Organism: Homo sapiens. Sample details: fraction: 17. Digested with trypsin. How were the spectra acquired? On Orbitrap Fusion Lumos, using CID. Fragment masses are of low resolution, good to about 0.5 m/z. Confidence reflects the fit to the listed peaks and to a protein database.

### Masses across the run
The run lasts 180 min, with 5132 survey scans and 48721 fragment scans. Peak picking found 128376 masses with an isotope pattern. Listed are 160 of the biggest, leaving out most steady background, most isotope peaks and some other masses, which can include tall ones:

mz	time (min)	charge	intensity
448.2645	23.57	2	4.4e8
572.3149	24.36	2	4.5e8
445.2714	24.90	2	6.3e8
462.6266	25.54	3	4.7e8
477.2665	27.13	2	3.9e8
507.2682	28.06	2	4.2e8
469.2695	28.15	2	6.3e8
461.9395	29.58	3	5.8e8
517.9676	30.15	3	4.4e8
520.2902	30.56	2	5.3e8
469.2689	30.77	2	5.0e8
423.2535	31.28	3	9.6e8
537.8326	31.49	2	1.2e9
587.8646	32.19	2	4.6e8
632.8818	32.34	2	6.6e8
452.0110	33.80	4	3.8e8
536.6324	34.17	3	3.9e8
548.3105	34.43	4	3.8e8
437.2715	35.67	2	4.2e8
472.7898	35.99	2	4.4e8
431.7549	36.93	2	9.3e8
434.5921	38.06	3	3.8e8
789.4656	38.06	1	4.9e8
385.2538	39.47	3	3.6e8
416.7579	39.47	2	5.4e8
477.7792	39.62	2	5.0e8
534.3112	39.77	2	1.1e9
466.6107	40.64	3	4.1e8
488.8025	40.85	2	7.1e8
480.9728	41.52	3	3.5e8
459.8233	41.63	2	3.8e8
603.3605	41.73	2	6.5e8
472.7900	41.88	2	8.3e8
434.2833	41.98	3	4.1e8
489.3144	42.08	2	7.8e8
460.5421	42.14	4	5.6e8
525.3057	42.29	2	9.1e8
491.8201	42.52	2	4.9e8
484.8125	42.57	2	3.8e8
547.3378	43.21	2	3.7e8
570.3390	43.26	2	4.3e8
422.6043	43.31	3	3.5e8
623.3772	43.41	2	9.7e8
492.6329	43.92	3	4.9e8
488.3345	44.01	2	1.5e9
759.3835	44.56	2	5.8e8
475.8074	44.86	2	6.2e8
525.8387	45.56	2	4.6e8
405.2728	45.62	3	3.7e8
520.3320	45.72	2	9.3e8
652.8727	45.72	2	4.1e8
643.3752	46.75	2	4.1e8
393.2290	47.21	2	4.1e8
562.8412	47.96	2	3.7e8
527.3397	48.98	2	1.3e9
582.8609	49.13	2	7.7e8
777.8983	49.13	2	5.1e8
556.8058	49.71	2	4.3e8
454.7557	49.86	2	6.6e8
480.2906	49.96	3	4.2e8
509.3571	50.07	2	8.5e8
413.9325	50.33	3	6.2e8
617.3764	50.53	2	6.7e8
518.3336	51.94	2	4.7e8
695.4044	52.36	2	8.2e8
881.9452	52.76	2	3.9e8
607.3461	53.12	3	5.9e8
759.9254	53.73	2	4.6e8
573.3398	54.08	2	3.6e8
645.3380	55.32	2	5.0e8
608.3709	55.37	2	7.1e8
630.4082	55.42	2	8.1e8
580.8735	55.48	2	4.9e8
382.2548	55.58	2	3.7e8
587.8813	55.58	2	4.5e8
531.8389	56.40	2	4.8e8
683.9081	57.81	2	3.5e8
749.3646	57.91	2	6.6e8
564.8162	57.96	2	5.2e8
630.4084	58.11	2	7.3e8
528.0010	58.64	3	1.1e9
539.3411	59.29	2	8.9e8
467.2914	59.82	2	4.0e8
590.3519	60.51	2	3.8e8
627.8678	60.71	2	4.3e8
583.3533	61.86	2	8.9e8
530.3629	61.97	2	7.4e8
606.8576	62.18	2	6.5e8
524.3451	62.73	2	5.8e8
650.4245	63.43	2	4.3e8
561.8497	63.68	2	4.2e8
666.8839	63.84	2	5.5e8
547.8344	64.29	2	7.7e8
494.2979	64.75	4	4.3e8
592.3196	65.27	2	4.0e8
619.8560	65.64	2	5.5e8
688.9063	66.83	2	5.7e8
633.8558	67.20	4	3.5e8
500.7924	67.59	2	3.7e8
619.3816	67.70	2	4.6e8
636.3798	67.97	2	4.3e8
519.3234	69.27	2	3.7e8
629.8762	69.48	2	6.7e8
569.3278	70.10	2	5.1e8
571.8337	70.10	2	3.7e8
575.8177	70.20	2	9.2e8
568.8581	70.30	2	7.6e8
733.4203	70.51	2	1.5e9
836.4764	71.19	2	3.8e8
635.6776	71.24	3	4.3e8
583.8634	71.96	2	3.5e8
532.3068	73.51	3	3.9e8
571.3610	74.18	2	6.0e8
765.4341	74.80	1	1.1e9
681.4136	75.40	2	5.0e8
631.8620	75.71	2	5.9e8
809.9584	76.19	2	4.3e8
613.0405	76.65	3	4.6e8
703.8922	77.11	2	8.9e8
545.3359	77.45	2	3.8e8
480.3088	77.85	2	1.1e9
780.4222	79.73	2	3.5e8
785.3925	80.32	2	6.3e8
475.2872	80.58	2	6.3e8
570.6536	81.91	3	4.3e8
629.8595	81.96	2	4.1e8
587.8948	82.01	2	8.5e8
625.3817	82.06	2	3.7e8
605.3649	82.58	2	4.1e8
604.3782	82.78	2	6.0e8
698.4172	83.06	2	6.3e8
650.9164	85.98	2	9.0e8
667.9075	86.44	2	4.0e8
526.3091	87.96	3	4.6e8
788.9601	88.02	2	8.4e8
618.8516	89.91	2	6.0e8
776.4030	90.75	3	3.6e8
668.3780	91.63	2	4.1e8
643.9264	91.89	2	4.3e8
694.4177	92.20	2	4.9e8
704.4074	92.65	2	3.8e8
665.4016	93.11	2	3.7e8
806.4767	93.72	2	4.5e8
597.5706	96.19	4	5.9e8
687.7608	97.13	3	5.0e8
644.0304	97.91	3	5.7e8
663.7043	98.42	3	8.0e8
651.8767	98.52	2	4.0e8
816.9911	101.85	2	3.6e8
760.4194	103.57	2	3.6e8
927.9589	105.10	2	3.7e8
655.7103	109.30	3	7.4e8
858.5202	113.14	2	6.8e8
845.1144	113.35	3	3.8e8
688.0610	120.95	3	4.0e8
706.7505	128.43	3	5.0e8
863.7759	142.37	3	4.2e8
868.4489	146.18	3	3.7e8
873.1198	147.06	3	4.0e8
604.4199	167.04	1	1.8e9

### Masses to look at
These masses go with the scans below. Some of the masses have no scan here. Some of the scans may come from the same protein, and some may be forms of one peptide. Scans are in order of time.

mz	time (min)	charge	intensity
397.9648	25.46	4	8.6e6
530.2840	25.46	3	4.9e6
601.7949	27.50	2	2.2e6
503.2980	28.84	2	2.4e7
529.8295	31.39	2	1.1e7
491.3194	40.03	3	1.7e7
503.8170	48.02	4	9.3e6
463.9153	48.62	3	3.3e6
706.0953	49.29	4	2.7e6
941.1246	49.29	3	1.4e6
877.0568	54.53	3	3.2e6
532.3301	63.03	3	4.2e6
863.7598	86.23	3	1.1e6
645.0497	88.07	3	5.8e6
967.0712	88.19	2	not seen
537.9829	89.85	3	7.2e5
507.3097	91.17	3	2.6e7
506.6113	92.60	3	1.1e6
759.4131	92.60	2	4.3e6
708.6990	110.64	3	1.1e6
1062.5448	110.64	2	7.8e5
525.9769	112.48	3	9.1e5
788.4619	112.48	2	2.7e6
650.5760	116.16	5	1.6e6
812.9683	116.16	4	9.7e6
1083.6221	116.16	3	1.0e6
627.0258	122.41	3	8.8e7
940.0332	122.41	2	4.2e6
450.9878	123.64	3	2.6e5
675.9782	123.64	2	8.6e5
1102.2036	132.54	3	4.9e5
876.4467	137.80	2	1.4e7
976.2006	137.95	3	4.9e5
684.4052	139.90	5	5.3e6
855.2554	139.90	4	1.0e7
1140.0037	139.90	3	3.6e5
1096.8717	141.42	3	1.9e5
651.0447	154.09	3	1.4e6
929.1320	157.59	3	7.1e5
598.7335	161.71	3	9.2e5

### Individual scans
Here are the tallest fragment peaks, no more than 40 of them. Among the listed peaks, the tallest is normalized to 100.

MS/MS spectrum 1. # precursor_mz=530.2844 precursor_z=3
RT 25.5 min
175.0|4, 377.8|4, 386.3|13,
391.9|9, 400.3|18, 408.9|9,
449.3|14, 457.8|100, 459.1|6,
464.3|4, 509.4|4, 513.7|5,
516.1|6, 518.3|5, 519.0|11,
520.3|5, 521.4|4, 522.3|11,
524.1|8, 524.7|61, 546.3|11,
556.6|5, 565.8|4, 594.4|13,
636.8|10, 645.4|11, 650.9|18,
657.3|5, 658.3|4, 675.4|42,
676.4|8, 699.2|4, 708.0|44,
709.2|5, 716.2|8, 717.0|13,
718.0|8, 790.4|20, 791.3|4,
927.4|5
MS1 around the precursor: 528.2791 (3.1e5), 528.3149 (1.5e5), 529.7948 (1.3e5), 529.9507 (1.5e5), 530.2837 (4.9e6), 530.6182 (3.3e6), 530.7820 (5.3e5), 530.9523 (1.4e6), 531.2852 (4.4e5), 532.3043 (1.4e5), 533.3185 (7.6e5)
Candidate: [+229.1629]-RYLHDESGLNR
How sure: near certain
Protein: Septin-2 (SEPTIN2, Q15019)
Annotated peaks:
y1 175.0
b1 386.3
b4++ 400.3
b5++ 457.8
y8++ 464.3
b6++ 522.3
p-H2O+++ 524.7
y5 546.3
b7++ 565.8
b8++ 594.4
b3-NH3 645.4
b9++ 650.9
y6-H2O 657.3
y6 675.4
y6 13C 676.4
b10++ 708.0
y7 790.4
y7 13C 791.3
y8 927.4

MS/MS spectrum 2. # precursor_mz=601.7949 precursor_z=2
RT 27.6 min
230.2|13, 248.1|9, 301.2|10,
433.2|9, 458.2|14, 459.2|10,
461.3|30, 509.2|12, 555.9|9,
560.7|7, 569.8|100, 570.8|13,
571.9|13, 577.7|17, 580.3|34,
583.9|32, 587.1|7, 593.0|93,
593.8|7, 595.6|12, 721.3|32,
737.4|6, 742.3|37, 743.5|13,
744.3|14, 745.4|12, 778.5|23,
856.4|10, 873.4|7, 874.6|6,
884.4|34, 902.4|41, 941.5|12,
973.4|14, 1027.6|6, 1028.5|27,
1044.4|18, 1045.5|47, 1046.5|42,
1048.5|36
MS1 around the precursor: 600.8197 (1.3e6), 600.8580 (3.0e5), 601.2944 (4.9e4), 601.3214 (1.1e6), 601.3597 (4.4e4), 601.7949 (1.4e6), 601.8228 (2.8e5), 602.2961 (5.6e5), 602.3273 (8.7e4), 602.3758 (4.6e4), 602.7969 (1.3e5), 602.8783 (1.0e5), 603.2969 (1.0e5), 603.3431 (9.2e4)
Candidate: [+229.1629]-AC[+57.0215]PYYGSR
How sure: near certain
Protein: ATP-dependent DNA helicase DDX11 (DDX11, Q96FC9) (or a close relative)
Annotated peaks:
b1 301.2
a2 433.2
b2 461.3
p-H2O++ 593.0
b4 721.3
y6 742.3
y6 13C 743.5
a5 856.4
b5 884.4
y7 902.4
b6 941.5
b7 1028.5

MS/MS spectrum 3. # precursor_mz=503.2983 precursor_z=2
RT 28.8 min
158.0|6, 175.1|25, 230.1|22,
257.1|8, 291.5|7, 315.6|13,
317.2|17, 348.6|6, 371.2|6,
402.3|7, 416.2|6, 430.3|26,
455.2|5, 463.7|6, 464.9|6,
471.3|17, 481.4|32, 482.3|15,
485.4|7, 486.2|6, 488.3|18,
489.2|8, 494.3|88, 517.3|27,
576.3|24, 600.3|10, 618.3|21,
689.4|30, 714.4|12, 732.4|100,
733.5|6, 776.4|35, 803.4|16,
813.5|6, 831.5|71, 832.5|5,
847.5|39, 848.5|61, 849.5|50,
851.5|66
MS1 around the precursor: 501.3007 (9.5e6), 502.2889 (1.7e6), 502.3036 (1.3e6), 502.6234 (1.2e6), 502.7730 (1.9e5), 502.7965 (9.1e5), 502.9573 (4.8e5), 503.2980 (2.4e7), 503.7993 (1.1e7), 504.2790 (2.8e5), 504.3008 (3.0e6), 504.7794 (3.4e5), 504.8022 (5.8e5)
Candidate: [+229.1629]-SISTNVR
How sure: very likely
Protein: Armadillo-like helical domain-containing protein 3 (ARMH3, Q5T2E6)
Annotated peaks:
y1-NH3 158.0
y1 175.1
y2-NH3 257.1
b1 317.2
y3-NH3 371.2
a2 402.3
b2 430.3
y4-H2O 471.3
p-H2O++ 494.3
b3 517.3
y5 576.3
b4-H2O 600.3
b4 618.3
y6 689.4
b5-H2O 714.4
b5 732.4
b5 13C 733.5
a6 803.4
b6-H2O 813.5
b6 831.5
b6 13C 832.5

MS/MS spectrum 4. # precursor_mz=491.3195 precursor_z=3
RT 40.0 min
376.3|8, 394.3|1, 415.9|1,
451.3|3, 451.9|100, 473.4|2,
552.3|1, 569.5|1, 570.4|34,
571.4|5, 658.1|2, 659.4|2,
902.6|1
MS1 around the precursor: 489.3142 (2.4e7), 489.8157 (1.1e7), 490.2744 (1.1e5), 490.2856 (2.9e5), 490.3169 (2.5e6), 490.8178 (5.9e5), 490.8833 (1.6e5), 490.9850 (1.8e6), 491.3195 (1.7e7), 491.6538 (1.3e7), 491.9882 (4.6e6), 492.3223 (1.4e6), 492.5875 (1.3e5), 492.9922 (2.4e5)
Candidate: [+229.1629]-K[+229.1629]LSDPPK[+229.1629]
How sure: very likely
Protein: N-lysine methyltransferase SMYD2 (SMYD2, Q9NRG4)
Annotated peaks:
y1 376.3
b4++ 451.9
y2 473.4
y3 570.4
y3 13C 571.4
b4 902.6

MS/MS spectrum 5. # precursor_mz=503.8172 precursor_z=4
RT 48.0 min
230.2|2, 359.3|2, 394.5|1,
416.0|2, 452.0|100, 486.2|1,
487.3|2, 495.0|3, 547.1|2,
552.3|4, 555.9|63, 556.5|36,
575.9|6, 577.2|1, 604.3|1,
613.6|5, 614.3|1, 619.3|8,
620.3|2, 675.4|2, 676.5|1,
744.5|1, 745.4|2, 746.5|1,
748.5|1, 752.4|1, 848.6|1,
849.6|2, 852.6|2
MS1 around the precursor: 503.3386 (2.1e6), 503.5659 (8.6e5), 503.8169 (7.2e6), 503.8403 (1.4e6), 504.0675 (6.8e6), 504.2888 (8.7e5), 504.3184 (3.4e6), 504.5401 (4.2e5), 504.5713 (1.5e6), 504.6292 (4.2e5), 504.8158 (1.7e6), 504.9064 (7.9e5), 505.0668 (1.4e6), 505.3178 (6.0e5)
Candidate: [+229.1629]-K[+229.1629]LSDPPK[+229.1629]AEAIR
How sure: very likely
Protein: N-lysine methyltransferase SMYD2 (SMYD2, Q9NRG4)
Annotated peaks:
b4++ 452.0
b9+++ 552.3
y8++ 555.9
b10+++ 575.9

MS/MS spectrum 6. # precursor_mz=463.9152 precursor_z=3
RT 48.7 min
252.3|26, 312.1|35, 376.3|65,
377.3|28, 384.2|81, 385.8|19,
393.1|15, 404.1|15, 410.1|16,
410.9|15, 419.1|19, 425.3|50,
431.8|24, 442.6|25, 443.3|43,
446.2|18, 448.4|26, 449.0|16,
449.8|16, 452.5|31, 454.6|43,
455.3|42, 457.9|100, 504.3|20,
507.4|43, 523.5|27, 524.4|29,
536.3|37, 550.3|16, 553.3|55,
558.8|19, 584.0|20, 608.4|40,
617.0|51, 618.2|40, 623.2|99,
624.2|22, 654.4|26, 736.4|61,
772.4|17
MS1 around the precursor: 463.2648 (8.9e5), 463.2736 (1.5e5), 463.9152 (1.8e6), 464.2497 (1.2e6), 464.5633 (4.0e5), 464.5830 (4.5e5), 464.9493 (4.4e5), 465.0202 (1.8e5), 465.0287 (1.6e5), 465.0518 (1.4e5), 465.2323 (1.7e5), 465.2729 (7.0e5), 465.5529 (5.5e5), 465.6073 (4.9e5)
Candidate: [+229.1629]-DYDITQLHR
How sure: near certain
Protein: Cadherin-3 (CDH3, P22223)
Annotated peaks:
y2 312.1
y6++ 384.2
b5++ 419.1
y3 425.3
p-H2O+++ 457.9
y8++ 523.5
y4 553.3
b8++ 608.4
b3 623.2
b3 13C 624.2
y5 654.4
b4 736.4

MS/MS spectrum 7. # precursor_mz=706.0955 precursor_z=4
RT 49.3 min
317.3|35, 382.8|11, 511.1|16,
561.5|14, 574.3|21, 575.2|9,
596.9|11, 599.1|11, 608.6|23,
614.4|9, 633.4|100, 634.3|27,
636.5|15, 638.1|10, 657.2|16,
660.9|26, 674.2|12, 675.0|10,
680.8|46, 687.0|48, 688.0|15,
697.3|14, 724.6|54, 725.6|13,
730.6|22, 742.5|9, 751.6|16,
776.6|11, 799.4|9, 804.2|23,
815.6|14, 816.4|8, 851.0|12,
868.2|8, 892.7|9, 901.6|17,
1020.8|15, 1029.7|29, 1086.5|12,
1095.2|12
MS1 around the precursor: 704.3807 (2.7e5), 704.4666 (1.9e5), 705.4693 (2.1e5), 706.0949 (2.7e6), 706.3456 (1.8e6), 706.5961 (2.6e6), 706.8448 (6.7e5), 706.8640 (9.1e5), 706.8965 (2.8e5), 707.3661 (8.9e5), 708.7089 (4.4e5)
Candidate: [+229.1629]-AGSEPGAGSGSGAGTGAGAATGAGAMPC[+57.0215]K[+229.1629]
How sure: very likely
Protein: Dual specificity protein phosphatase 7 (DUSP7, Q16829)
Annotated peaks:
y3++ 317.3
y4++ 382.8
y9++ 561.5
b4 574.3
b4 13C 575.2
y10++ 596.9
y3 633.4
y3 13C 634.3
y12++ 660.9
b15++ 687.0
y14++ 724.6
b17-H2O++ 742.5
b17++ 751.6
b7 799.4
y16++ 804.2
b19++ 815.6
b20++ 851.0
y18++ 868.2
b21++ 901.6
b25-H2O++ or y8 1020.8
b25++ 1029.7
b26++ 1095.2

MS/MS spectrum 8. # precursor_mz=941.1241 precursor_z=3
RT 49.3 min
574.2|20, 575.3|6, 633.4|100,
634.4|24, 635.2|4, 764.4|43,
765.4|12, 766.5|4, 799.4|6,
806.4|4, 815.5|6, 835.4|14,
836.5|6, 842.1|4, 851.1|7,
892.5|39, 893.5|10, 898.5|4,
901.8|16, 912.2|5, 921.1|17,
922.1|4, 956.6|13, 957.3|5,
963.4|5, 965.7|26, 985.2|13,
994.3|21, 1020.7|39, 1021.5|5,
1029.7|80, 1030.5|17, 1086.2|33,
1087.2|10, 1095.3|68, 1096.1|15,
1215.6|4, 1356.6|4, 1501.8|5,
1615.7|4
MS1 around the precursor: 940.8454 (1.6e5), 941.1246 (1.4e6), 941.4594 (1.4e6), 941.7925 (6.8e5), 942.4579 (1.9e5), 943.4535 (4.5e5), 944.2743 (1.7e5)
Same neutral mass as scan 7, at another charge and at about the same time. Recurring here: that scan's b4, b7, b19++, b20++, b21++, b25++, b26++ and y3.
Candidate: [+229.1629]-AGSEPGAGSGSGAGTGAGAATGAGAMPC[+57.0215]K[+229.1629]
How sure: very likely
Protein: Dual specificity protein phosphatase 7 (DUSP7, Q16829)
Annotated peaks:
b4 574.2
b4 13C 575.3
y3 633.4
y3 13C 634.4
y4 764.4
y4 13C 765.4
b7 799.4
b19-H2O++ 806.4
b19++ 815.5
y5 835.4
y5 13C 836.5
b20-H2O++ 842.1
b20++ 851.1
y6 892.5
y6 13C 893.5
b21++ 901.8
b22-H2O++ 921.1
b23-H2O++ 956.6
y7 963.4
b23++ 965.7
b24-H2O++ 985.2
b24++ 994.3
b25-H2O++ or y8 1020.7
b25++ 1029.7
b26-H2O++ 1086.2
b26++ 1095.3
b13 1215.6
b17 1501.8

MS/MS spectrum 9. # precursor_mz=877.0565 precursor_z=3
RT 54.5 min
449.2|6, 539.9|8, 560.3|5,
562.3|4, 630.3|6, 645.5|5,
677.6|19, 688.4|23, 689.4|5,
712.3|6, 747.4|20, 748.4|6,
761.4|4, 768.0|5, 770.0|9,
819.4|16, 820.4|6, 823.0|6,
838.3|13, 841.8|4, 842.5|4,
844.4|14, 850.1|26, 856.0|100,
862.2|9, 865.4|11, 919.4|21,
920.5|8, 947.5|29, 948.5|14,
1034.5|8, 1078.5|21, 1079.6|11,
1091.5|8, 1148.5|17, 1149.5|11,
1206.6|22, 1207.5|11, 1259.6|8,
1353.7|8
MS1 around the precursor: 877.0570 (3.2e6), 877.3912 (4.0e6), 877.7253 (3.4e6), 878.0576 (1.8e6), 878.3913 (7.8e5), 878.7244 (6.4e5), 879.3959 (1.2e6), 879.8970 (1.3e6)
Candidate: [+229.1629]-MQAQMQMQM[+15.9949]QGGDGDGGALGHHV
How sure: very likely
Protein: Septin-2 (SEPTIN2, Q15019)
Annotated peaks:
y4 449.2
b7++ 539.9
b3 560.3
y5 562.3
b4 688.4
b4 13C 689.4
y15++ 712.3
y8 747.4
y8 13C 748.4
b11++ 770.0
b5 819.4
b5 13C 820.4
b22+++ 838.3
y17++ 841.8
y9-H2O 844.4
b13++ 856.0
y10 919.4
y10 13C 920.5
b6 947.5
b6 13C 948.5
b7 1078.5
b7 13C 1079.6
y12 1091.5
y13 1148.5
y13 13C 1149.5
b8 1206.6
b8 13C 1207.5
y14-NH3 1259.6
b9 1353.7

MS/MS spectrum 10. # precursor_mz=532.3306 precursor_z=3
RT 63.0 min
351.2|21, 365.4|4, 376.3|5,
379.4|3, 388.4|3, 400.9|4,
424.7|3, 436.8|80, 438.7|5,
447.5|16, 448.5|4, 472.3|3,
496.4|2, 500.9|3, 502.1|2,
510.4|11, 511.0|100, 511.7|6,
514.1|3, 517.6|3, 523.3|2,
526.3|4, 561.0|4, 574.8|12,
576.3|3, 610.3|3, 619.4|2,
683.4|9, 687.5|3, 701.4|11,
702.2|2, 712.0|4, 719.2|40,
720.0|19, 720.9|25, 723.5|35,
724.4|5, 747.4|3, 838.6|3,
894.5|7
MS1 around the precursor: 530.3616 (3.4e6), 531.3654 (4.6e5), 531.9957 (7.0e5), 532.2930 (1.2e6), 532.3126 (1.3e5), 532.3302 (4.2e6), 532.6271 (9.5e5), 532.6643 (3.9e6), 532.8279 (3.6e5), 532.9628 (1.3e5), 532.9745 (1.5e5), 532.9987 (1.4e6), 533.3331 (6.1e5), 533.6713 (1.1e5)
Candidate: [+229.1629]-K[+229.1629]GLDFEAK[+229.1629]
How sure: near certain
Protein: Cadherin-3 (CDH3, P22223) (or a close relative)
Annotated peaks:
y1 376.3
b4++ 436.8
y2 447.5
y2 13C 448.5
b5++ 510.4
b6++ 574.8
y3 576.3
y4 723.5
y4 13C 724.4
y5 838.6

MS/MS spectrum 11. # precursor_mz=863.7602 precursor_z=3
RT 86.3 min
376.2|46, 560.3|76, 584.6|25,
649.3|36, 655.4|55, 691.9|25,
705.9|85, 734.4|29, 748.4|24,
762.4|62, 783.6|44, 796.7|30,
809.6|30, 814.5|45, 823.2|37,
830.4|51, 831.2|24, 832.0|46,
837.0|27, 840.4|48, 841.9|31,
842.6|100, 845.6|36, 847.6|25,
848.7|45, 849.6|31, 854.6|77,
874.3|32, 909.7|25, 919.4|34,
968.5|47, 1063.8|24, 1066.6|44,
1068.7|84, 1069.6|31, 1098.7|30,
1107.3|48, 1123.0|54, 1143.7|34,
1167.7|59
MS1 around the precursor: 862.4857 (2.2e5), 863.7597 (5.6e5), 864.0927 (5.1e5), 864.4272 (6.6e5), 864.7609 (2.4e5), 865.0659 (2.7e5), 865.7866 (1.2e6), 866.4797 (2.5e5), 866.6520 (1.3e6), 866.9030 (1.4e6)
Candidate: [+229.1629]-DPDDHTVC[+47.9847]HLLFANQTEK[+229.1629]
How sure: very likely
Protein: NADH-cytochrome b5 reductase 3 (CYB5R3, P00387)
Annotated peaks:
y1 376.2
b9++ 649.3
b10++ 705.9
y4 734.4
b11++ 762.4
b5 809.6
y12++ 840.4
y6 919.4
y7 1066.6
b17++ 1107.3
y17++ 1123.0

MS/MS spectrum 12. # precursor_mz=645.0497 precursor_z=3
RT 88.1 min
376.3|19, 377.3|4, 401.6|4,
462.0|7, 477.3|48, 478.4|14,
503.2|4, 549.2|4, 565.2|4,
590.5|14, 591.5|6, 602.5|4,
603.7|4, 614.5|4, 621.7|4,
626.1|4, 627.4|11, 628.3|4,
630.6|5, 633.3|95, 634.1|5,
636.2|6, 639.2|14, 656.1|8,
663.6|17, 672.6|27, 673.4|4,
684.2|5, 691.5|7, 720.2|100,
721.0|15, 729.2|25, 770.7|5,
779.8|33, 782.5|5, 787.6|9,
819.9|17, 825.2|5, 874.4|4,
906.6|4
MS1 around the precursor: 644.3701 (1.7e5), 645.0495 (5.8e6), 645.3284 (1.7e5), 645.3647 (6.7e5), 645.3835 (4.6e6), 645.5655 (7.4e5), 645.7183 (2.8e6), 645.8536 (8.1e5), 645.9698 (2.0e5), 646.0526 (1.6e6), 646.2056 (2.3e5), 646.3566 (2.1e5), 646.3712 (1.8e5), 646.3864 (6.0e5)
Candidate: [+229.1629]-NSPLLSVSSQTITK[+229.1629]
How sure: very likely
Protein: RING finger protein 214 (RNF214, Q8ND24)
Annotated peaks:
y1 376.3
y1 13C 377.3
y2 477.3
y2 13C 478.4
y3 590.5
y3 13C 591.5
p-H2O+++ 639.2
b11-H2O++ 663.6
b11++ 672.6
y4 691.5
b12-H2O++ 720.2
b12++ 729.2
b13++ 779.8
y6 906.6

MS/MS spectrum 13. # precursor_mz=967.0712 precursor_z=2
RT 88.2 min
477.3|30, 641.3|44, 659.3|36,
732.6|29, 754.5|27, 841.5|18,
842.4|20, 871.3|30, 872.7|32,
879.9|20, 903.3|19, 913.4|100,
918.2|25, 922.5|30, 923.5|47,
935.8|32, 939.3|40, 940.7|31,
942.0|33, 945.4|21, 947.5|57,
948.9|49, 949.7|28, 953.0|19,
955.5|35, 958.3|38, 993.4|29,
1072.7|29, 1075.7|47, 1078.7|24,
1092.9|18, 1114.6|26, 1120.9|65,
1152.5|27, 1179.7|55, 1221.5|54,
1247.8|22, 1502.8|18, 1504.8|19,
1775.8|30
Candidate: [+229.1629]-NSPLLSVSSQTITK[+229.1629]
How sure: near certain
Protein: RING finger protein 214 (RNF214, Q8ND24)
Annotated peaks:
y2 477.3
b4 641.3
b5 754.5
b6 841.5
b7-H2O 922.5
b7-NH3 923.5
p-H2O++ 958.3
y7 993.4
b9 1114.6
y9 1179.7
y12 1502.8

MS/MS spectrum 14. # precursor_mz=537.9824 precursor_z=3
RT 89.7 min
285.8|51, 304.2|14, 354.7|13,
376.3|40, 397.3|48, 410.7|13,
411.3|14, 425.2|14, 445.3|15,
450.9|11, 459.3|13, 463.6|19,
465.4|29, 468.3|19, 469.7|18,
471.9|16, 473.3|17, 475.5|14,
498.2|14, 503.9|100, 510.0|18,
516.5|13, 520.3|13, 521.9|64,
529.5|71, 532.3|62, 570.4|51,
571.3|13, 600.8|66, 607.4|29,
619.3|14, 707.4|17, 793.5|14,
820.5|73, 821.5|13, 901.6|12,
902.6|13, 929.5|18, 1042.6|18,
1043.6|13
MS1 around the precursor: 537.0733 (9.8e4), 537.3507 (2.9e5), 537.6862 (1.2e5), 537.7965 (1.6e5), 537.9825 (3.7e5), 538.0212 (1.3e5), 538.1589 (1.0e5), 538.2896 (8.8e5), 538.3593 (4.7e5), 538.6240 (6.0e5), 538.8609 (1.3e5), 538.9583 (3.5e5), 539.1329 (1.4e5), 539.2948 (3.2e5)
Candidate: [+229.1629]-EDVLQDLPPK[+229.1629]
How sure: near certain
Protein: TATA-binding protein-associated factor 172 (BTAF1, O14981)
Annotated peaks:
y3++ 285.8
y1 376.3
y6++ 463.6
b6++ 465.4
y2 473.3
y7++ 520.3
b7++ 521.9
p-H2O+++ 532.3
y3 570.4
y3 13C 571.3
b6 929.5
b7 1042.6
b7 13C 1043.6

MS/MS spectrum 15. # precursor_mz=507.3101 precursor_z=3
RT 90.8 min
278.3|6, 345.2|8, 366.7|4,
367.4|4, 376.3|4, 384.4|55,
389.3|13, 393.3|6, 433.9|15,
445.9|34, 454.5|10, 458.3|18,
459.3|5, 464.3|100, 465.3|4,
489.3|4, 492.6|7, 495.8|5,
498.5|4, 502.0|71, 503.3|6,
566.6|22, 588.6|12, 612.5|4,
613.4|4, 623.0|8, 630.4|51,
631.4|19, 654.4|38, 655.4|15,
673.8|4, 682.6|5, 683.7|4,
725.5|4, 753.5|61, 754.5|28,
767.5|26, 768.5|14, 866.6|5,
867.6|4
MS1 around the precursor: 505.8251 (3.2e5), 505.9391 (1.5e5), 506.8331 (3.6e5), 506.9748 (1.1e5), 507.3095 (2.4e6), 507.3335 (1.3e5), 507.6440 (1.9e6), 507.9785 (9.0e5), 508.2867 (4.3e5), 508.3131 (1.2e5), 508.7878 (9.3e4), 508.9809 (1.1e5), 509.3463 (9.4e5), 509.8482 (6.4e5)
Candidate: [+229.1629]-DIPVVHQLLTR
How sure: near certain
Protein: Glycylpeptide N-tetradecanoyltransferase 1 (NMT1, P30419)
Annotated peaks:
b1 345.2
y6++ 384.4
y3 389.3
y7++ 433.9
b6++ 445.9
b2 458.3
b2 13C 459.3
b8++ 566.6
y10++ 588.6
b9++ 623.0
y5 630.4
y5 13C 631.4
b4 654.4
b4 13C 655.4
b5 753.5
b5 13C 754.5
y6 767.5
y6 13C 768.5
y7 866.6

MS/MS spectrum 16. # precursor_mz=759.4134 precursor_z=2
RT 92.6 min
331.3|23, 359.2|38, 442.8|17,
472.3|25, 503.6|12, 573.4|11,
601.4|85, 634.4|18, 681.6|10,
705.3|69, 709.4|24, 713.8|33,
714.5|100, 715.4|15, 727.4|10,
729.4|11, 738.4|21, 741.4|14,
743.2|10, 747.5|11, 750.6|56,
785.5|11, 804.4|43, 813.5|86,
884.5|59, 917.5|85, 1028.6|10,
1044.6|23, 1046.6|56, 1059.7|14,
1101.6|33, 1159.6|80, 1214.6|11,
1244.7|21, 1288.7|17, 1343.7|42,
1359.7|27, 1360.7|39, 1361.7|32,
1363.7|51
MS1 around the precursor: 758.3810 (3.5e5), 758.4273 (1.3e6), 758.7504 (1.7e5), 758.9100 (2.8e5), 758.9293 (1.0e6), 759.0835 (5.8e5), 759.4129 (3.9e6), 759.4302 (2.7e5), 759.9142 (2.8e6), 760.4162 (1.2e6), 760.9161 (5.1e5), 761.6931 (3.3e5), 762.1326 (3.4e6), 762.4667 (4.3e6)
Candidate: [+229.1629]-ELELVAC[+57.0215]GLER
How sure: near certain
Protein: Volume-regulated anion channel subunit LRRC8E (LRRC8E, Q6NSJ5)
Annotated peaks:
a1 331.3
b1 359.2
b2 472.3
a3 573.4
b3 601.4
y5 634.4
y6 705.3
b4 714.5
b4 13C 715.4
p-H2O++ 750.6
a5 785.5
y7 804.4
b5 813.5
b6 884.5
y8 917.5
y9-H2O 1028.6
b7 1044.6
y9 1046.6
b8 1101.6
y10 1159.6
b9 1214.6
b10 1343.7

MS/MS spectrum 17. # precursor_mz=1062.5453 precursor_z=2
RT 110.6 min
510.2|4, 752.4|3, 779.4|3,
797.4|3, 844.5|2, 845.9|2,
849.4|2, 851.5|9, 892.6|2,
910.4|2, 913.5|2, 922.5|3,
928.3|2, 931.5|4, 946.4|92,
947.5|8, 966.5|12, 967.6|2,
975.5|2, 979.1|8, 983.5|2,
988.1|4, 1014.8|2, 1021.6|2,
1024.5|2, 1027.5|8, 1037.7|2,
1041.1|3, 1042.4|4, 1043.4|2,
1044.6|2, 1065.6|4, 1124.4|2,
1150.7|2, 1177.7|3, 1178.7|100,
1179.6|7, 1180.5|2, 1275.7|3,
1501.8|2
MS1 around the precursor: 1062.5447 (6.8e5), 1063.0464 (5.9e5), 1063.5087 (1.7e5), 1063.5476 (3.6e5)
Candidate: [+229.1629]-HSNALVDVLPPEADSSIM
How sure: near certain
Protein: 26S proteasome regulatory subunit 6B (PSMC4, P43686)
Annotated peaks:
b5 752.4
b14++ 844.5
y8 849.4
b6 851.5
y9-H2O 928.3
b16++ 931.5
y9 946.4
y9 13C 947.5
b7 966.5
b7 13C 967.6
b17-H2O++ 979.1
b17++ 988.1
b8 1065.6
a9 1150.7
b9 1178.7
b9 13C 1179.6
b10 1275.7
b12 1501.8

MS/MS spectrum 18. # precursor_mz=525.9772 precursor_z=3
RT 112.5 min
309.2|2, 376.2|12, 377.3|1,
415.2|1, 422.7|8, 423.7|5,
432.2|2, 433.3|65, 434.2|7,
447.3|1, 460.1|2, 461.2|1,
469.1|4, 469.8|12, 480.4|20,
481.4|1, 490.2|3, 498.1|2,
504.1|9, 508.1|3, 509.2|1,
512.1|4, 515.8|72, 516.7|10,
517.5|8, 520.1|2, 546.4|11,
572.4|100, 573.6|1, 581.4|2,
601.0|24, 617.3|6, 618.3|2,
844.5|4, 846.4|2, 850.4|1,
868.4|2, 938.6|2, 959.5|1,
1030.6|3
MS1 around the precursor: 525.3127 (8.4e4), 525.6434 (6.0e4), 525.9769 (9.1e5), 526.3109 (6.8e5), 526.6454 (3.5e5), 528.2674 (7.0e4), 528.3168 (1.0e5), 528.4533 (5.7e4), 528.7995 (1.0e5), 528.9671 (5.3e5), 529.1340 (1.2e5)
Candidate: [+229.1629]-DMEQLLALGK[+229.1629]
How sure: near certain
Protein: ATP-dependent DNA helicase DDX11 (DDX11, Q96FC9) (or a close relative)
Annotated peaks:
y1 376.2
y1 13C 377.3
y6++ 422.7
y2 433.3
y2 13C 434.2
b6++ 480.4
b7++ 515.8
p-H2O+++ 520.1
y3 546.4
b8++ 572.4
b9++ 601.0
y4 617.3
y4 13C 618.3
b5 846.4
b6 959.5
b7 1030.6

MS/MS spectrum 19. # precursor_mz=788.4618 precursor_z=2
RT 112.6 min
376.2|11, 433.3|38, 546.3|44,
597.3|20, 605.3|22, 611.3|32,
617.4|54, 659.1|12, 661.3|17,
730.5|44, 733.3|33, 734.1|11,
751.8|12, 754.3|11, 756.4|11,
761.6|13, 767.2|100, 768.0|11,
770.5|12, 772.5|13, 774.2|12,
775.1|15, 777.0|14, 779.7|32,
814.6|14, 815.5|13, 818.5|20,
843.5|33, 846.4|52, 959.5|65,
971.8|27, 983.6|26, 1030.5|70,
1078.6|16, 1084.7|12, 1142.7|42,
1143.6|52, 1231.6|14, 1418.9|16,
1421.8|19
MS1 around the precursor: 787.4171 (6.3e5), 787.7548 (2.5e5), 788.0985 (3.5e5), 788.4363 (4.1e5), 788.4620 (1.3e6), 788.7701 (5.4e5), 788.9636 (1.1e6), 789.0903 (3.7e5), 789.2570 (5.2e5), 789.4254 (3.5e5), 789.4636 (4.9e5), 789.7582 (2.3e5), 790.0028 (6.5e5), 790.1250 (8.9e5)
Same neutral mass as scan 18, at another charge and at about the same time. Shared peaks include that scan's b5, b6, b7, y1, y2, y3 and y4.
Candidate: [+229.1629]-DMEQLLALGK[+229.1629]
How sure: near certain
Protein: ATP-dependent DNA helicase DDX11 (DDX11, Q96FC9) (or a close relative)
Annotated peaks:
y1 376.2
y2 433.3
y3 546.3
b3 605.3
y4 617.4
y5 730.5
b4 733.3
b4 13C 734.1
p-H2O++ 779.7
y6 843.5
b5 846.4
b6 959.5
y7 971.8
b7 1030.5
b8 1143.6
y9 1231.6

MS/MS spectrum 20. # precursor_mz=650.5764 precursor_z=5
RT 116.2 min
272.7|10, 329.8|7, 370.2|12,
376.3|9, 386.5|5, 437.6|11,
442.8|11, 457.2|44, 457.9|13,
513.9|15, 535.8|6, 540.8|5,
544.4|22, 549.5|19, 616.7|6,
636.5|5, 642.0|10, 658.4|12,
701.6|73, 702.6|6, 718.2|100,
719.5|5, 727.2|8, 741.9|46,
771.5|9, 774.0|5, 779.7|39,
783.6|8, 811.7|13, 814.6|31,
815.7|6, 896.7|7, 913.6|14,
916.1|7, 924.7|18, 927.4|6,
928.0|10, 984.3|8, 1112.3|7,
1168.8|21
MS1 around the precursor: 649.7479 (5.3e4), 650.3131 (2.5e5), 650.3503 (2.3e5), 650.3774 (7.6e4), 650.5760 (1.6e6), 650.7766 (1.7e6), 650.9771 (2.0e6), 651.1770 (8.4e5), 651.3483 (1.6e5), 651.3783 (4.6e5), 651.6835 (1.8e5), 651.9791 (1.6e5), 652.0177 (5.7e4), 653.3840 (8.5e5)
Candidate: [+229.1629]-DTIVLLC[+57.0215]K[+229.1629]PEPELNAAIPSANPAK[+229.1629]
How sure: near certain
Protein: Programmed cell death 6-interacting protein (PDCD6IP, Q8WUM4)
Annotated peaks:
y3++ 272.7
y1 376.3
b6++ 442.8
y7++ 457.2
y8++ 513.9
y3 544.4
y9++ 549.5
y11++ 642.0
y4 or b4 658.4
b8++ 701.6
b5 771.5
y14++ 811.7
b10++ 814.6
y7 913.6
y16++ 924.7
b12++ 927.4
b13++ 984.3
b16++ 1112.3
b17++ or y10 1168.8

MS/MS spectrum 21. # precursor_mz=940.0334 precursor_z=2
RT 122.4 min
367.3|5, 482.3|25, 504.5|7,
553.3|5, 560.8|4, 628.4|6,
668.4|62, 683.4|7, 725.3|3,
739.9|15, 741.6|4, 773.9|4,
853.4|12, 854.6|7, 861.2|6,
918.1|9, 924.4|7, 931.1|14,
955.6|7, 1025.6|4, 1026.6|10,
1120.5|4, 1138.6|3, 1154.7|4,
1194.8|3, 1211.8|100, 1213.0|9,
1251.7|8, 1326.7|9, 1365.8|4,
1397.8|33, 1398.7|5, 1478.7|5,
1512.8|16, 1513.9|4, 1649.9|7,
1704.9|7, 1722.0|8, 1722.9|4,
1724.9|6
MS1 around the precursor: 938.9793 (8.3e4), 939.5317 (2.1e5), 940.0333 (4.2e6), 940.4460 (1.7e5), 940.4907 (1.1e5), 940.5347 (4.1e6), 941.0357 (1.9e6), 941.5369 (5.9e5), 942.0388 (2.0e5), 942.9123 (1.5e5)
Candidate: [+229.1629]-HDADGQATLLNLLLR
How sure: near certain
Protein: 26S proteasome non-ATPase regulatory subunit 3 (PSMD3, O43242)
Annotated peaks:
b1 367.3
b2 482.3
b3 553.3
y5 628.4
b4 668.4
b11++ 683.4
b5 725.3
b12++ 739.9
y6 741.6
b6 853.4
b7 924.4
p-H2O++ 931.1
y8 955.6
b8 1025.6
y9 1026.6
b9-H2O 1120.5
b9 1138.6
y10 1154.7
y11-NH3 1194.8
y11 1211.8
y11 13C 1213.0
b10 1251.7
y12 1326.7
b11 1365.8
y13 1397.8
y13 13C 1398.7
b12 1478.7
y14 1512.8
y14 13C 1513.9
b14 1704.9

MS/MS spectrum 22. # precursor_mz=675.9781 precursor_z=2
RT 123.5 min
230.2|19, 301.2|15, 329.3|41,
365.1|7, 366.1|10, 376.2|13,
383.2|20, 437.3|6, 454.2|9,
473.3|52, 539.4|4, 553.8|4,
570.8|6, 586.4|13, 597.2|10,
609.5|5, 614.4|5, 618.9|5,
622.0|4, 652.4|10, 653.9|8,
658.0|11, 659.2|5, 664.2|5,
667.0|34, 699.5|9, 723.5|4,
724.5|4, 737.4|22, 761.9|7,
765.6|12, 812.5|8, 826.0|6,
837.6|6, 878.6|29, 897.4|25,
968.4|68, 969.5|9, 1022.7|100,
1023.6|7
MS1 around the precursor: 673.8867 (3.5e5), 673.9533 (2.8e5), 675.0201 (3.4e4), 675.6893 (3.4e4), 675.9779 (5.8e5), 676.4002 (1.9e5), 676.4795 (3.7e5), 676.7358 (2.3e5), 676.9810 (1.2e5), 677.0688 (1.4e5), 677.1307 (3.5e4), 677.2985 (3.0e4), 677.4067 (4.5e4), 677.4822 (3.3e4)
Candidate: [+229.1629]-VPILIIPK[+229.1629]
How sure: near certain
Protein: Transcription factor HIVEP2 (HIVEP2, P31629)
Annotated peaks:
a1 301.2
b1 329.3
y1 376.2
y2 473.3
b3 539.4
y3 586.4
b4 652.4
p-H2O++ 667.0
y4 699.5
b5 765.6
y5 812.5
b6 878.6
y7 1022.7
y7 13C 1023.6

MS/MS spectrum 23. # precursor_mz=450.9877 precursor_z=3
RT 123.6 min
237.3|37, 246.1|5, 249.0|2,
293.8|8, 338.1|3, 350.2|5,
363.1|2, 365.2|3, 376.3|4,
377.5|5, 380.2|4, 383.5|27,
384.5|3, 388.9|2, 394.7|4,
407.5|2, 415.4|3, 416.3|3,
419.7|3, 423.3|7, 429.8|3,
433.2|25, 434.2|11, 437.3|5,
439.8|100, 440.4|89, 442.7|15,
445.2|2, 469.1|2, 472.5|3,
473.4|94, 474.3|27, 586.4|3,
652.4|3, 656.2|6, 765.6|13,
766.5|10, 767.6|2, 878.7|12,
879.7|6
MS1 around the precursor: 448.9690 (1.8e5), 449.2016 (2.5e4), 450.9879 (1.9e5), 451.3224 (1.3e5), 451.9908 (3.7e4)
The same neutral mass as scan 22, in a different charge state and at about the same time. Recurring here: that scan's b4, b5, b6, y1, y2 and y3.
Candidate: [+229.1629]-VPILIIPK[+229.1629]
How sure: near certain
Protein: Transcription factor HIVEP2 (HIVEP2, P31629)
Annotated peaks:
y2++ 237.3
y3++ 293.8
y1 376.3
b5++ 383.5
b6++ 439.8
y2 473.4
y2 13C 474.3
y3 586.4
b4 652.4
b5 765.6
b6 878.7
b6 13C 879.7

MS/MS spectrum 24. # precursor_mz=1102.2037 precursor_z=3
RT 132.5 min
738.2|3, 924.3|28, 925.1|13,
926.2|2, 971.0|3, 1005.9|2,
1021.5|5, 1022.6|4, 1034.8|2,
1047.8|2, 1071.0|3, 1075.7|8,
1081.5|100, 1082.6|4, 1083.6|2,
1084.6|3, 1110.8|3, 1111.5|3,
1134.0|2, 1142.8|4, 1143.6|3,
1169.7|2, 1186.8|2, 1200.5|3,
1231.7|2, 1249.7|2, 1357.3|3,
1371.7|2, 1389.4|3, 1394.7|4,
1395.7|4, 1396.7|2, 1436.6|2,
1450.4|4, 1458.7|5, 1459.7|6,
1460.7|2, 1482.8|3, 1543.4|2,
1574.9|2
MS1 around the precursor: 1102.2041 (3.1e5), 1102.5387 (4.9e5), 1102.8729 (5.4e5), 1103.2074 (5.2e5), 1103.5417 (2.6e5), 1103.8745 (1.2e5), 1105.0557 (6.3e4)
Candidate: [+229.1629]-LWYTLDRAPEAWDYGQGFVNEEM[+15.9949]IR
How sure: very likely
Protein: NADH-cytochrome b5 reductase 3 (CYB5R3, P00387)
Annotated peaks:
b13++ 924.3
b6 1021.5
b6 13C 1022.6
b19++ 1249.7
y12 1458.7
y12 13C 1459.7

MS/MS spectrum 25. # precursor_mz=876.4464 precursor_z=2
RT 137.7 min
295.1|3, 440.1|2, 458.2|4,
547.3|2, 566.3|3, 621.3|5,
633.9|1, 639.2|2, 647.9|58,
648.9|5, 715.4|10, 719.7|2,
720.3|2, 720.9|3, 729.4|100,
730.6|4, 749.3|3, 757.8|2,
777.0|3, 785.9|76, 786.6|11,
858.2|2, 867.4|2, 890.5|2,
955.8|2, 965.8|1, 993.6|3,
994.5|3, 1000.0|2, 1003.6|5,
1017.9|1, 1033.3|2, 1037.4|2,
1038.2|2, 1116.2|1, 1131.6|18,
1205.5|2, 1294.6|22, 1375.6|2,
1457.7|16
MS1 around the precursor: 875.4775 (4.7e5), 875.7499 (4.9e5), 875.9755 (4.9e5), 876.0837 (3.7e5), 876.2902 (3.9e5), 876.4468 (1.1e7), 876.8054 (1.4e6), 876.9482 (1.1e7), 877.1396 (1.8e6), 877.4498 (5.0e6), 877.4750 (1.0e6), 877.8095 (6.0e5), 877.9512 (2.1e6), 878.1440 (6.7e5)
Candidate: [+229.1629]-FGIGDGNLQYYLY
How sure: near certain
Protein: Glycylpeptide N-tetradecanoyltransferase 1 (NMT1, P30419) (or a close relative)
Annotated peaks:
y2 295.1
y3-H2O 440.1
y3 458.2
b3 547.3
y4 621.3
y5 749.3
b7 890.5
b8 1003.6
b9 1131.6
b10 1294.6
b11 1457.7

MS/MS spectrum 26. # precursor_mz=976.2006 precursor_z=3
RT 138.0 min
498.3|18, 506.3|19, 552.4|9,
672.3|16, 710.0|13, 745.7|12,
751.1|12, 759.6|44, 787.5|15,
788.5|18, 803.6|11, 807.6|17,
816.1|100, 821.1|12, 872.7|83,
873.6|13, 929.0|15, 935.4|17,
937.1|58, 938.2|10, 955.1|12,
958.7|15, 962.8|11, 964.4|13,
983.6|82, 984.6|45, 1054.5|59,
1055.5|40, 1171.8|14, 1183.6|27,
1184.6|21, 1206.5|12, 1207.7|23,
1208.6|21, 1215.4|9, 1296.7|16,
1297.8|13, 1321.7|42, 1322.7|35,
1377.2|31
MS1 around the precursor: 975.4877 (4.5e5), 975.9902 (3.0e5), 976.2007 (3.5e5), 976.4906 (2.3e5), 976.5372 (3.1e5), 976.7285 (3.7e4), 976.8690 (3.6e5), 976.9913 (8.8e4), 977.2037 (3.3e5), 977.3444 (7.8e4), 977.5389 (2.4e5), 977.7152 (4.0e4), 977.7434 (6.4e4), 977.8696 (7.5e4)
Candidate: [+229.1629]-LYPANFQGSNPVLLEAPVDSSPLIR
How sure: near certain
Protein: Transcription factor HIVEP2 (HIVEP2, P31629)
Annotated peaks:
y4 498.3
b2 506.3
y6 672.3
b11++ 710.0
b12++ 759.6
y7 787.5
b5 788.5
y15++ 803.6
b13++ 816.1
b14++ 872.7
b6 935.4
b15++ 937.1
y9 983.6
y9 13C 984.6
y10 1054.5
y10 13C 1055.5
b20++ 1171.8
y11 1183.6
y11 13C 1184.6
b9 1207.7
b9 13C 1208.6
b21++ 1215.4
y12 1296.7
y12 13C 1297.8
b10 1321.7
b10 13C 1322.7
b24++ 1377.2

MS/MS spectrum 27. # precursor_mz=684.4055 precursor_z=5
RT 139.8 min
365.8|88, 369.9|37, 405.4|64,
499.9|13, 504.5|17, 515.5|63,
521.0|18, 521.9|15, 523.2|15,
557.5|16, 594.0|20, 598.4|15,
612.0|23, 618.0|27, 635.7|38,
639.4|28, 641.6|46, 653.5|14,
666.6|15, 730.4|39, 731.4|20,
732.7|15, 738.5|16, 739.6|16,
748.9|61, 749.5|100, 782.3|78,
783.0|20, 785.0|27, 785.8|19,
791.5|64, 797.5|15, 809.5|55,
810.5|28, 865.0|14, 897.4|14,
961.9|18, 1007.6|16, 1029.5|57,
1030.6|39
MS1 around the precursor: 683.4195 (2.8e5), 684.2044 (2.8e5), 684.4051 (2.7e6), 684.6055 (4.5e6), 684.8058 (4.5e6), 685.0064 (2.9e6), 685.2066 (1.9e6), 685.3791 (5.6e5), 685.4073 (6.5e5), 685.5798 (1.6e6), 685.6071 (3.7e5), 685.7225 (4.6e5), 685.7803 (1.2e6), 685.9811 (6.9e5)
Candidate: [+229.1629]-APAVAVAPTPVQPPIIVAPVATVPAMPQEK[+229.1629]
How sure: toss-up
Protein: Ribosome-binding protein 1 (RRBP1, Q9P2E9), if the peptide is right
Annotated peaks:
y4++ 365.8
y7++ 515.5
b5 639.4
b12++ 666.6
y4 730.4
y4 13C 731.4
b6 738.5
y12++ 748.9
b7-H2O 791.5
b7 809.5
b7 13C 810.5
b18++ 961.9
b9 1007.6
y7 1029.5
y7 13C 1030.6

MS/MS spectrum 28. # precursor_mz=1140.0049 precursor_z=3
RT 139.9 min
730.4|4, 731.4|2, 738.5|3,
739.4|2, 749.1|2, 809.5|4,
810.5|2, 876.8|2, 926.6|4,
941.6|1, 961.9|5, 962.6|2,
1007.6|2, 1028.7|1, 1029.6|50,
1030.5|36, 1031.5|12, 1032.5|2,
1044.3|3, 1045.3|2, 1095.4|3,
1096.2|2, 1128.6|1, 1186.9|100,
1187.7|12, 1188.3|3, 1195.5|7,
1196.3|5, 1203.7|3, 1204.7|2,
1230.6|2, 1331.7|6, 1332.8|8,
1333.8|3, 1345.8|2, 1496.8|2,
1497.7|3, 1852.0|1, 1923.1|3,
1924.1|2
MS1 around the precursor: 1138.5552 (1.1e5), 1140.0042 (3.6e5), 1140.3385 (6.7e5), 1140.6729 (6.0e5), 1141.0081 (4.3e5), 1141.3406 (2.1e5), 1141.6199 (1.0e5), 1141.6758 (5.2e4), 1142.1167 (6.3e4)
Candidate: [+229.1629]-APAVAVAPTPVQPPIIVAPVATVPAMPQEK[+229.1629]
How sure: very likely
Protein: Ribosome-binding protein 1 (RRBP1, Q9P2E9)
Annotated peaks:
y4 730.4
y4 13C 731.4
b6 738.5
b6 13C 739.4
y12++ 749.1
b7 809.5
b7 13C 810.5
b16++ 876.8
b18++ 961.9
b9 1007.6
y7 1029.6
y7 13C 1030.5
y18++ 1044.3
b21++ 1095.4
y8 1128.6
b11 1203.7
b11 13C 1204.7
b12 1331.7

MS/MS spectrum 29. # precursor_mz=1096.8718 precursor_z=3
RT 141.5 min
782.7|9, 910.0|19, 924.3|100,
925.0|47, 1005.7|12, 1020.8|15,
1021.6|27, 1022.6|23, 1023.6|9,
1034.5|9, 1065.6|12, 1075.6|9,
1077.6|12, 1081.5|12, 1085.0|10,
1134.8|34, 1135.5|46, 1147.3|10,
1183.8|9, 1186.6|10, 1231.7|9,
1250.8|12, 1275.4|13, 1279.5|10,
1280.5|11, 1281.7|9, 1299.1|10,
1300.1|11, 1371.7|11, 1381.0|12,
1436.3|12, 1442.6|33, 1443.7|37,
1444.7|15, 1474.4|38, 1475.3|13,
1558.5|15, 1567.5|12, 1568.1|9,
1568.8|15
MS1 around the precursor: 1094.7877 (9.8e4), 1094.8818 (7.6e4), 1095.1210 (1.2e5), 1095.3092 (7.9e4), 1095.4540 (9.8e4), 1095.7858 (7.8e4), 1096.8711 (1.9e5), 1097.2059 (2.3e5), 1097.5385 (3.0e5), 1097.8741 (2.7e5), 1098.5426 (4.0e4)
Against scan 24, the neutral mass is about 16.00 Da lighter. The peaks in common include that scan's b6 and b13++. Moved by the same mass: that scan's y12 to 1442.6.
Candidate: [+229.1629]-LWYTLDRAPEAWDYGQGFVNEEMIR
How sure: very likely
Protein: NADH-cytochrome b5 reductase 3 (CYB5R3, P00387)
Annotated peaks:
b13++ 924.3
b14++ 1005.7
b6 1021.6
b15++ 1034.5
y19++ 1134.8
b8-NH3 1231.7
y11 1279.5
y22++ 1299.1
y23++ 1381.0
y12 1442.6

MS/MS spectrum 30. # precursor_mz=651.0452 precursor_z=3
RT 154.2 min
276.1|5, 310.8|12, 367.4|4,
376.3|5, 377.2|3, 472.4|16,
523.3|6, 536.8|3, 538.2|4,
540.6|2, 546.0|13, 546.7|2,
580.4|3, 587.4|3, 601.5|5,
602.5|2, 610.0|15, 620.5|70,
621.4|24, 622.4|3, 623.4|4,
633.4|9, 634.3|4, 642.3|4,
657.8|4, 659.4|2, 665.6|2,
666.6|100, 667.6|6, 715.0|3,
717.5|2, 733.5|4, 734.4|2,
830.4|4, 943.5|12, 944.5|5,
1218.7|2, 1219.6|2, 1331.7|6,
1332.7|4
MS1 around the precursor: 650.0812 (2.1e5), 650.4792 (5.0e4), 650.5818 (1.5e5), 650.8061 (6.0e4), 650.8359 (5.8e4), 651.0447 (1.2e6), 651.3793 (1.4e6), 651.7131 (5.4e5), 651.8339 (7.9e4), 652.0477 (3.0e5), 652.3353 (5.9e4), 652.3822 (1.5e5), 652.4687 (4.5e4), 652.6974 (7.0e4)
Candidate: [+229.1629]-SVGWGNIFQLPFK[+229.1629]
How sure: near certain
Protein: Protein unc-93 homolog B1 (UNC93B1, Q9H1C4)
Annotated peaks:
y3++ 310.8
y4++ 367.4
y1 376.3
b7++ 472.4
y2 523.3
b8-H2O++ 536.8
b8++ 546.0
b9++ 610.0
y3 620.5
y3 13C 621.4
b4 659.4
b10++ 666.6
b11++ 715.0
y4 733.5
b6 830.4
b7 943.5
b7 13C 944.5
b9 1218.7
b10 1331.7
b10 13C 1332.7

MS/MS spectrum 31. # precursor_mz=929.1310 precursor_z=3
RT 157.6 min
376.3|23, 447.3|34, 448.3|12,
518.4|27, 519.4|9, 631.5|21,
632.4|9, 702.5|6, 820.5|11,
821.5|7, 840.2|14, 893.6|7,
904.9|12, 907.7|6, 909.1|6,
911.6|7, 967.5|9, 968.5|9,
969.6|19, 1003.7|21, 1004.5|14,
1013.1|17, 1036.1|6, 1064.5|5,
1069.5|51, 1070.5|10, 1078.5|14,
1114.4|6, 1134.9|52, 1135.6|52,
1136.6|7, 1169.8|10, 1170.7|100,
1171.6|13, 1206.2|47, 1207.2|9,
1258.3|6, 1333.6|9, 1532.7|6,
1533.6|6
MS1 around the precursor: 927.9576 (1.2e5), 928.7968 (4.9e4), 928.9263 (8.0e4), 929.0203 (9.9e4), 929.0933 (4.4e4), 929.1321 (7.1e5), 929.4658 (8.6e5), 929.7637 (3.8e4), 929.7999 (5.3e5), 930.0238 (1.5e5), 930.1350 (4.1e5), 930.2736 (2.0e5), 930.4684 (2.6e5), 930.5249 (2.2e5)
Candidate: [+229.1629]-DFTQVFDSYAQFEESMIAAK[+229.1629]
How sure: very likely
Protein: Pre-mRNA-splicing factor SYF1 (XAB2, Q9HCS7)
Annotated peaks:
y1 376.3
y2 447.3
y2 13C 448.3
y3 518.4
y3 13C 519.4
y4 631.5
y4 13C 632.4
b10++ 702.5
b5 820.5
b5 13C 821.5
b12++ 840.2
b13++ 904.9
b6 967.5
b15-H2O++ 1003.7
b7-H2O 1064.5
b17++ 1134.9

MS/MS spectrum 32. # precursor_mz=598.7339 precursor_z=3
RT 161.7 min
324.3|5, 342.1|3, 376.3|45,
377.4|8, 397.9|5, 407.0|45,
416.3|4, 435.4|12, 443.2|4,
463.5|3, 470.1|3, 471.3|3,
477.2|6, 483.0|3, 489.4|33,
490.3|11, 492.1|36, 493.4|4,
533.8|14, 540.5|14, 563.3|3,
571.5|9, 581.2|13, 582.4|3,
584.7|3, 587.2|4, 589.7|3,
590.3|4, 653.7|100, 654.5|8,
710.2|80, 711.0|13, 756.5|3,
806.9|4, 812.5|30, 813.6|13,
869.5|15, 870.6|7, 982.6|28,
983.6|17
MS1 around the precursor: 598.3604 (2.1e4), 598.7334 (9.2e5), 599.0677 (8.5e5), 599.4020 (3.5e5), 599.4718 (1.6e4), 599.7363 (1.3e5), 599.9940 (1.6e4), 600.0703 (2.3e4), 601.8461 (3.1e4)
Candidate: [+229.1629]-LNELGLLPLLLK[+229.1629]
How sure: very likely
Protein: Single-strand selective monofunctional uracil DNA glycosylase (SMUG1, Q53HV7)
Annotated peaks:
y1 376.3
y1 13C 377.4
y5++ 407.0
b6++ 435.4
y6++ 463.5
y2 489.4
y2 13C 490.3
b7++ 492.1
b8++ 540.5
b10++ 653.7
b11++ 710.2
b5 756.5
y5 812.5
y5 13C 813.6
b6 869.5
b6 13C 870.6
b7 982.6
b7 13C 983.6

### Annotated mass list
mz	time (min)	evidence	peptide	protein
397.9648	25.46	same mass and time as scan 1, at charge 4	[+229.1629]-RYLHDESGLNR	SEPTIN2
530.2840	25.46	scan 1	[+229.1629]-RYLHDESGLNR	SEPTIN2
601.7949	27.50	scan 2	[+229.1629]-AC[+57.0215]PYYGSR	DDX11 (or a close relative)
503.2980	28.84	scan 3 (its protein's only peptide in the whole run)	[+229.1629]-SISTNVR	ARMH3 (rests on one peptide)
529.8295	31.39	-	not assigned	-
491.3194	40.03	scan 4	[+229.1629]-K[+229.1629]LSDPPK[+229.1629]	SMYD2
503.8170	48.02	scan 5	[+229.1629]-K[+229.1629]LSDPPK[+229.1629]AEAIR	SMYD2
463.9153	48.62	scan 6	[+229.1629]-DYDITQLHR	CDH3
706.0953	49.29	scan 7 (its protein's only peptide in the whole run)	[+229.1629]-AGSEPGAGSGSGAGTGAGAATGAGAMPC[+57.0215]K[+229.1629]	DUSP7 (rests on one peptide)
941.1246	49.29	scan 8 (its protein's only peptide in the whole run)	[+229.1629]-AGSEPGAGSGSGAGTGAGAATGAGAMPC[+57.0215]K[+229.1629]	DUSP7 (rests on one peptide)
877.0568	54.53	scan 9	[+229.1629]-MQAQMQMQM[+15.9949]QGGDGDGGALGHHV	SEPTIN2
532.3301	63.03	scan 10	[+229.1629]-K[+229.1629]GLDFEAK[+229.1629]	CDH3 (or a close relative)
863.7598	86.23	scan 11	[+229.1629]-DPDDHTVC[+47.9847]HLLFANQTEK[+229.1629]	CYB5R3
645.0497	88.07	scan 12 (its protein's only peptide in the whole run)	[+229.1629]-NSPLLSVSSQTITK[+229.1629]	RNF214 (rests on one peptide)
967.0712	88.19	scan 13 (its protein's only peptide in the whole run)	[+229.1629]-NSPLLSVSSQTITK[+229.1629]	RNF214 (rests on one peptide)
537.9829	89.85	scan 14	[+229.1629]-EDVLQDLPPK[+229.1629]	BTAF1
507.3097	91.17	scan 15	[+229.1629]-DIPVVHQLLTR	NMT1
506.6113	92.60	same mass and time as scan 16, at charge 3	[+229.1629]-ELELVAC[+57.0215]GLER	LRRC8E
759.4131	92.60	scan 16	[+229.1629]-ELELVAC[+57.0215]GLER	LRRC8E
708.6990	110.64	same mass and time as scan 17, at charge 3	[+229.1629]-HSNALVDVLPPEADSSIM	PSMC4
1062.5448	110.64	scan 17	[+229.1629]-HSNALVDVLPPEADSSIM	PSMC4
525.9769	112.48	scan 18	[+229.1629]-DMEQLLALGK[+229.1629]	DDX11 (or a close relative)
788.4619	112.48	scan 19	[+229.1629]-DMEQLLALGK[+229.1629]	DDX11 (or a close relative)
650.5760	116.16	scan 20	[+229.1629]-DTIVLLC[+57.0215]K[+229.1629]PEPELNAAIPSANPAK[+229.1629]	PDCD6IP
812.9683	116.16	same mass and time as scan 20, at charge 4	[+229.1629]-DTIVLLC[+57.0215]K[+229.1629]PEPELNAAIPSANPAK[+229.1629]	PDCD6IP
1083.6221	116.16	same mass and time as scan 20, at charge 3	[+229.1629]-DTIVLLC[+57.0215]K[+229.1629]PEPELNAAIPSANPAK[+229.1629]	PDCD6IP
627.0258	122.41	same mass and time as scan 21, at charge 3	[+229.1629]-HDADGQATLLNLLLR	PSMD3
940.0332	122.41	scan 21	[+229.1629]-HDADGQATLLNLLLR	PSMD3
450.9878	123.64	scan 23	[+229.1629]-VPILIIPK[+229.1629]	HIVEP2
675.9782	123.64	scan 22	[+229.1629]-VPILIIPK[+229.1629]	HIVEP2
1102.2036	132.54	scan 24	[+229.1629]-LWYTLDRAPEAWDYGQGFVNEEM[+15.9949]IR	CYB5R3
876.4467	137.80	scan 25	[+229.1629]-FGIGDGNLQYYLY	NMT1 (or a close relative)
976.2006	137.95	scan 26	[+229.1629]-LYPANFQGSNPVLLEAPVDSSPLIR	HIVEP2
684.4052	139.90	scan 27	[+229.1629]-APAVAVAPTPVQPPIIVAPVATVPAMPQEK[+229.1629] (uncertain)	RRBP1, if the peptide is right
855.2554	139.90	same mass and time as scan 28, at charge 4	[+229.1629]-APAVAVAPTPVQPPIIVAPVATVPAMPQEK[+229.1629]	RRBP1
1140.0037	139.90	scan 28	[+229.1629]-APAVAVAPTPVQPPIIVAPVATVPAMPQEK[+229.1629]	RRBP1
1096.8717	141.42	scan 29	[+229.1629]-LWYTLDRAPEAWDYGQGFVNEEMIR	CYB5R3
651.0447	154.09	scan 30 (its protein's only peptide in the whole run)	[+229.1629]-SVGWGNIFQLPFK[+229.1629]	UNC93B1 (rests on one peptide)
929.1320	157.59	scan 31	[+229.1629]-DFTQVFDSYAQFEESMIAAK[+229.1629]	XAB2
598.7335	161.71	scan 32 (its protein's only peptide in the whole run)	[+229.1629]-LNELGLLPLLLK[+229.1629]	SMUG1 (rests on one peptide)

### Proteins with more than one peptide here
- Scans 1 and 9: 2 peptides of Septin-2 (SEPTIN2, Q15019). These scans cover residues 128-138 and 339-361 of its 361 residues.
- Scans 2, 18 and 19: 2 peptides of ATP-dependent DNA helicase DDX11 (DDX11, Q96FC9). These scans cover residues 336-345 and 349-356 of its 970 residues. Each could also come from a close relative.
- Scans 4 and 5: 2 peptides of N-lysine methyltransferase SMYD2 (SMYD2, Q9NRG4). These scans cover residues 281-292 of its 433 residues.
- Scans 6 and 10: 2 peptides of Cadherin-3 (CDH3, P22223). These scans cover residues 394-401 and 712-720 of its 829 residues. 1 of the peptides could also come from a close relative.
- Scans 11, 24 and 29: 2 peptides of NADH-cytochrome b5 reductase 3 (CYB5R3, P00387). These scans cover residues 197-214 and 235-259 of its 301 residues.
- Scans 15 and 25: 2 peptides of Glycylpeptide N-tetradecanoyltransferase 1 (NMT1, P30419). These scans cover residues 345-355 and 467-479 of its 496 residues. 1 of the peptides could also come from a close relative.
- Scans 22, 23 and 26: 2 peptides of Transcription factor HIVEP2 (HIVEP2, P31629). These scans cover residues 325-332 and 518-542 of its 2446 residues.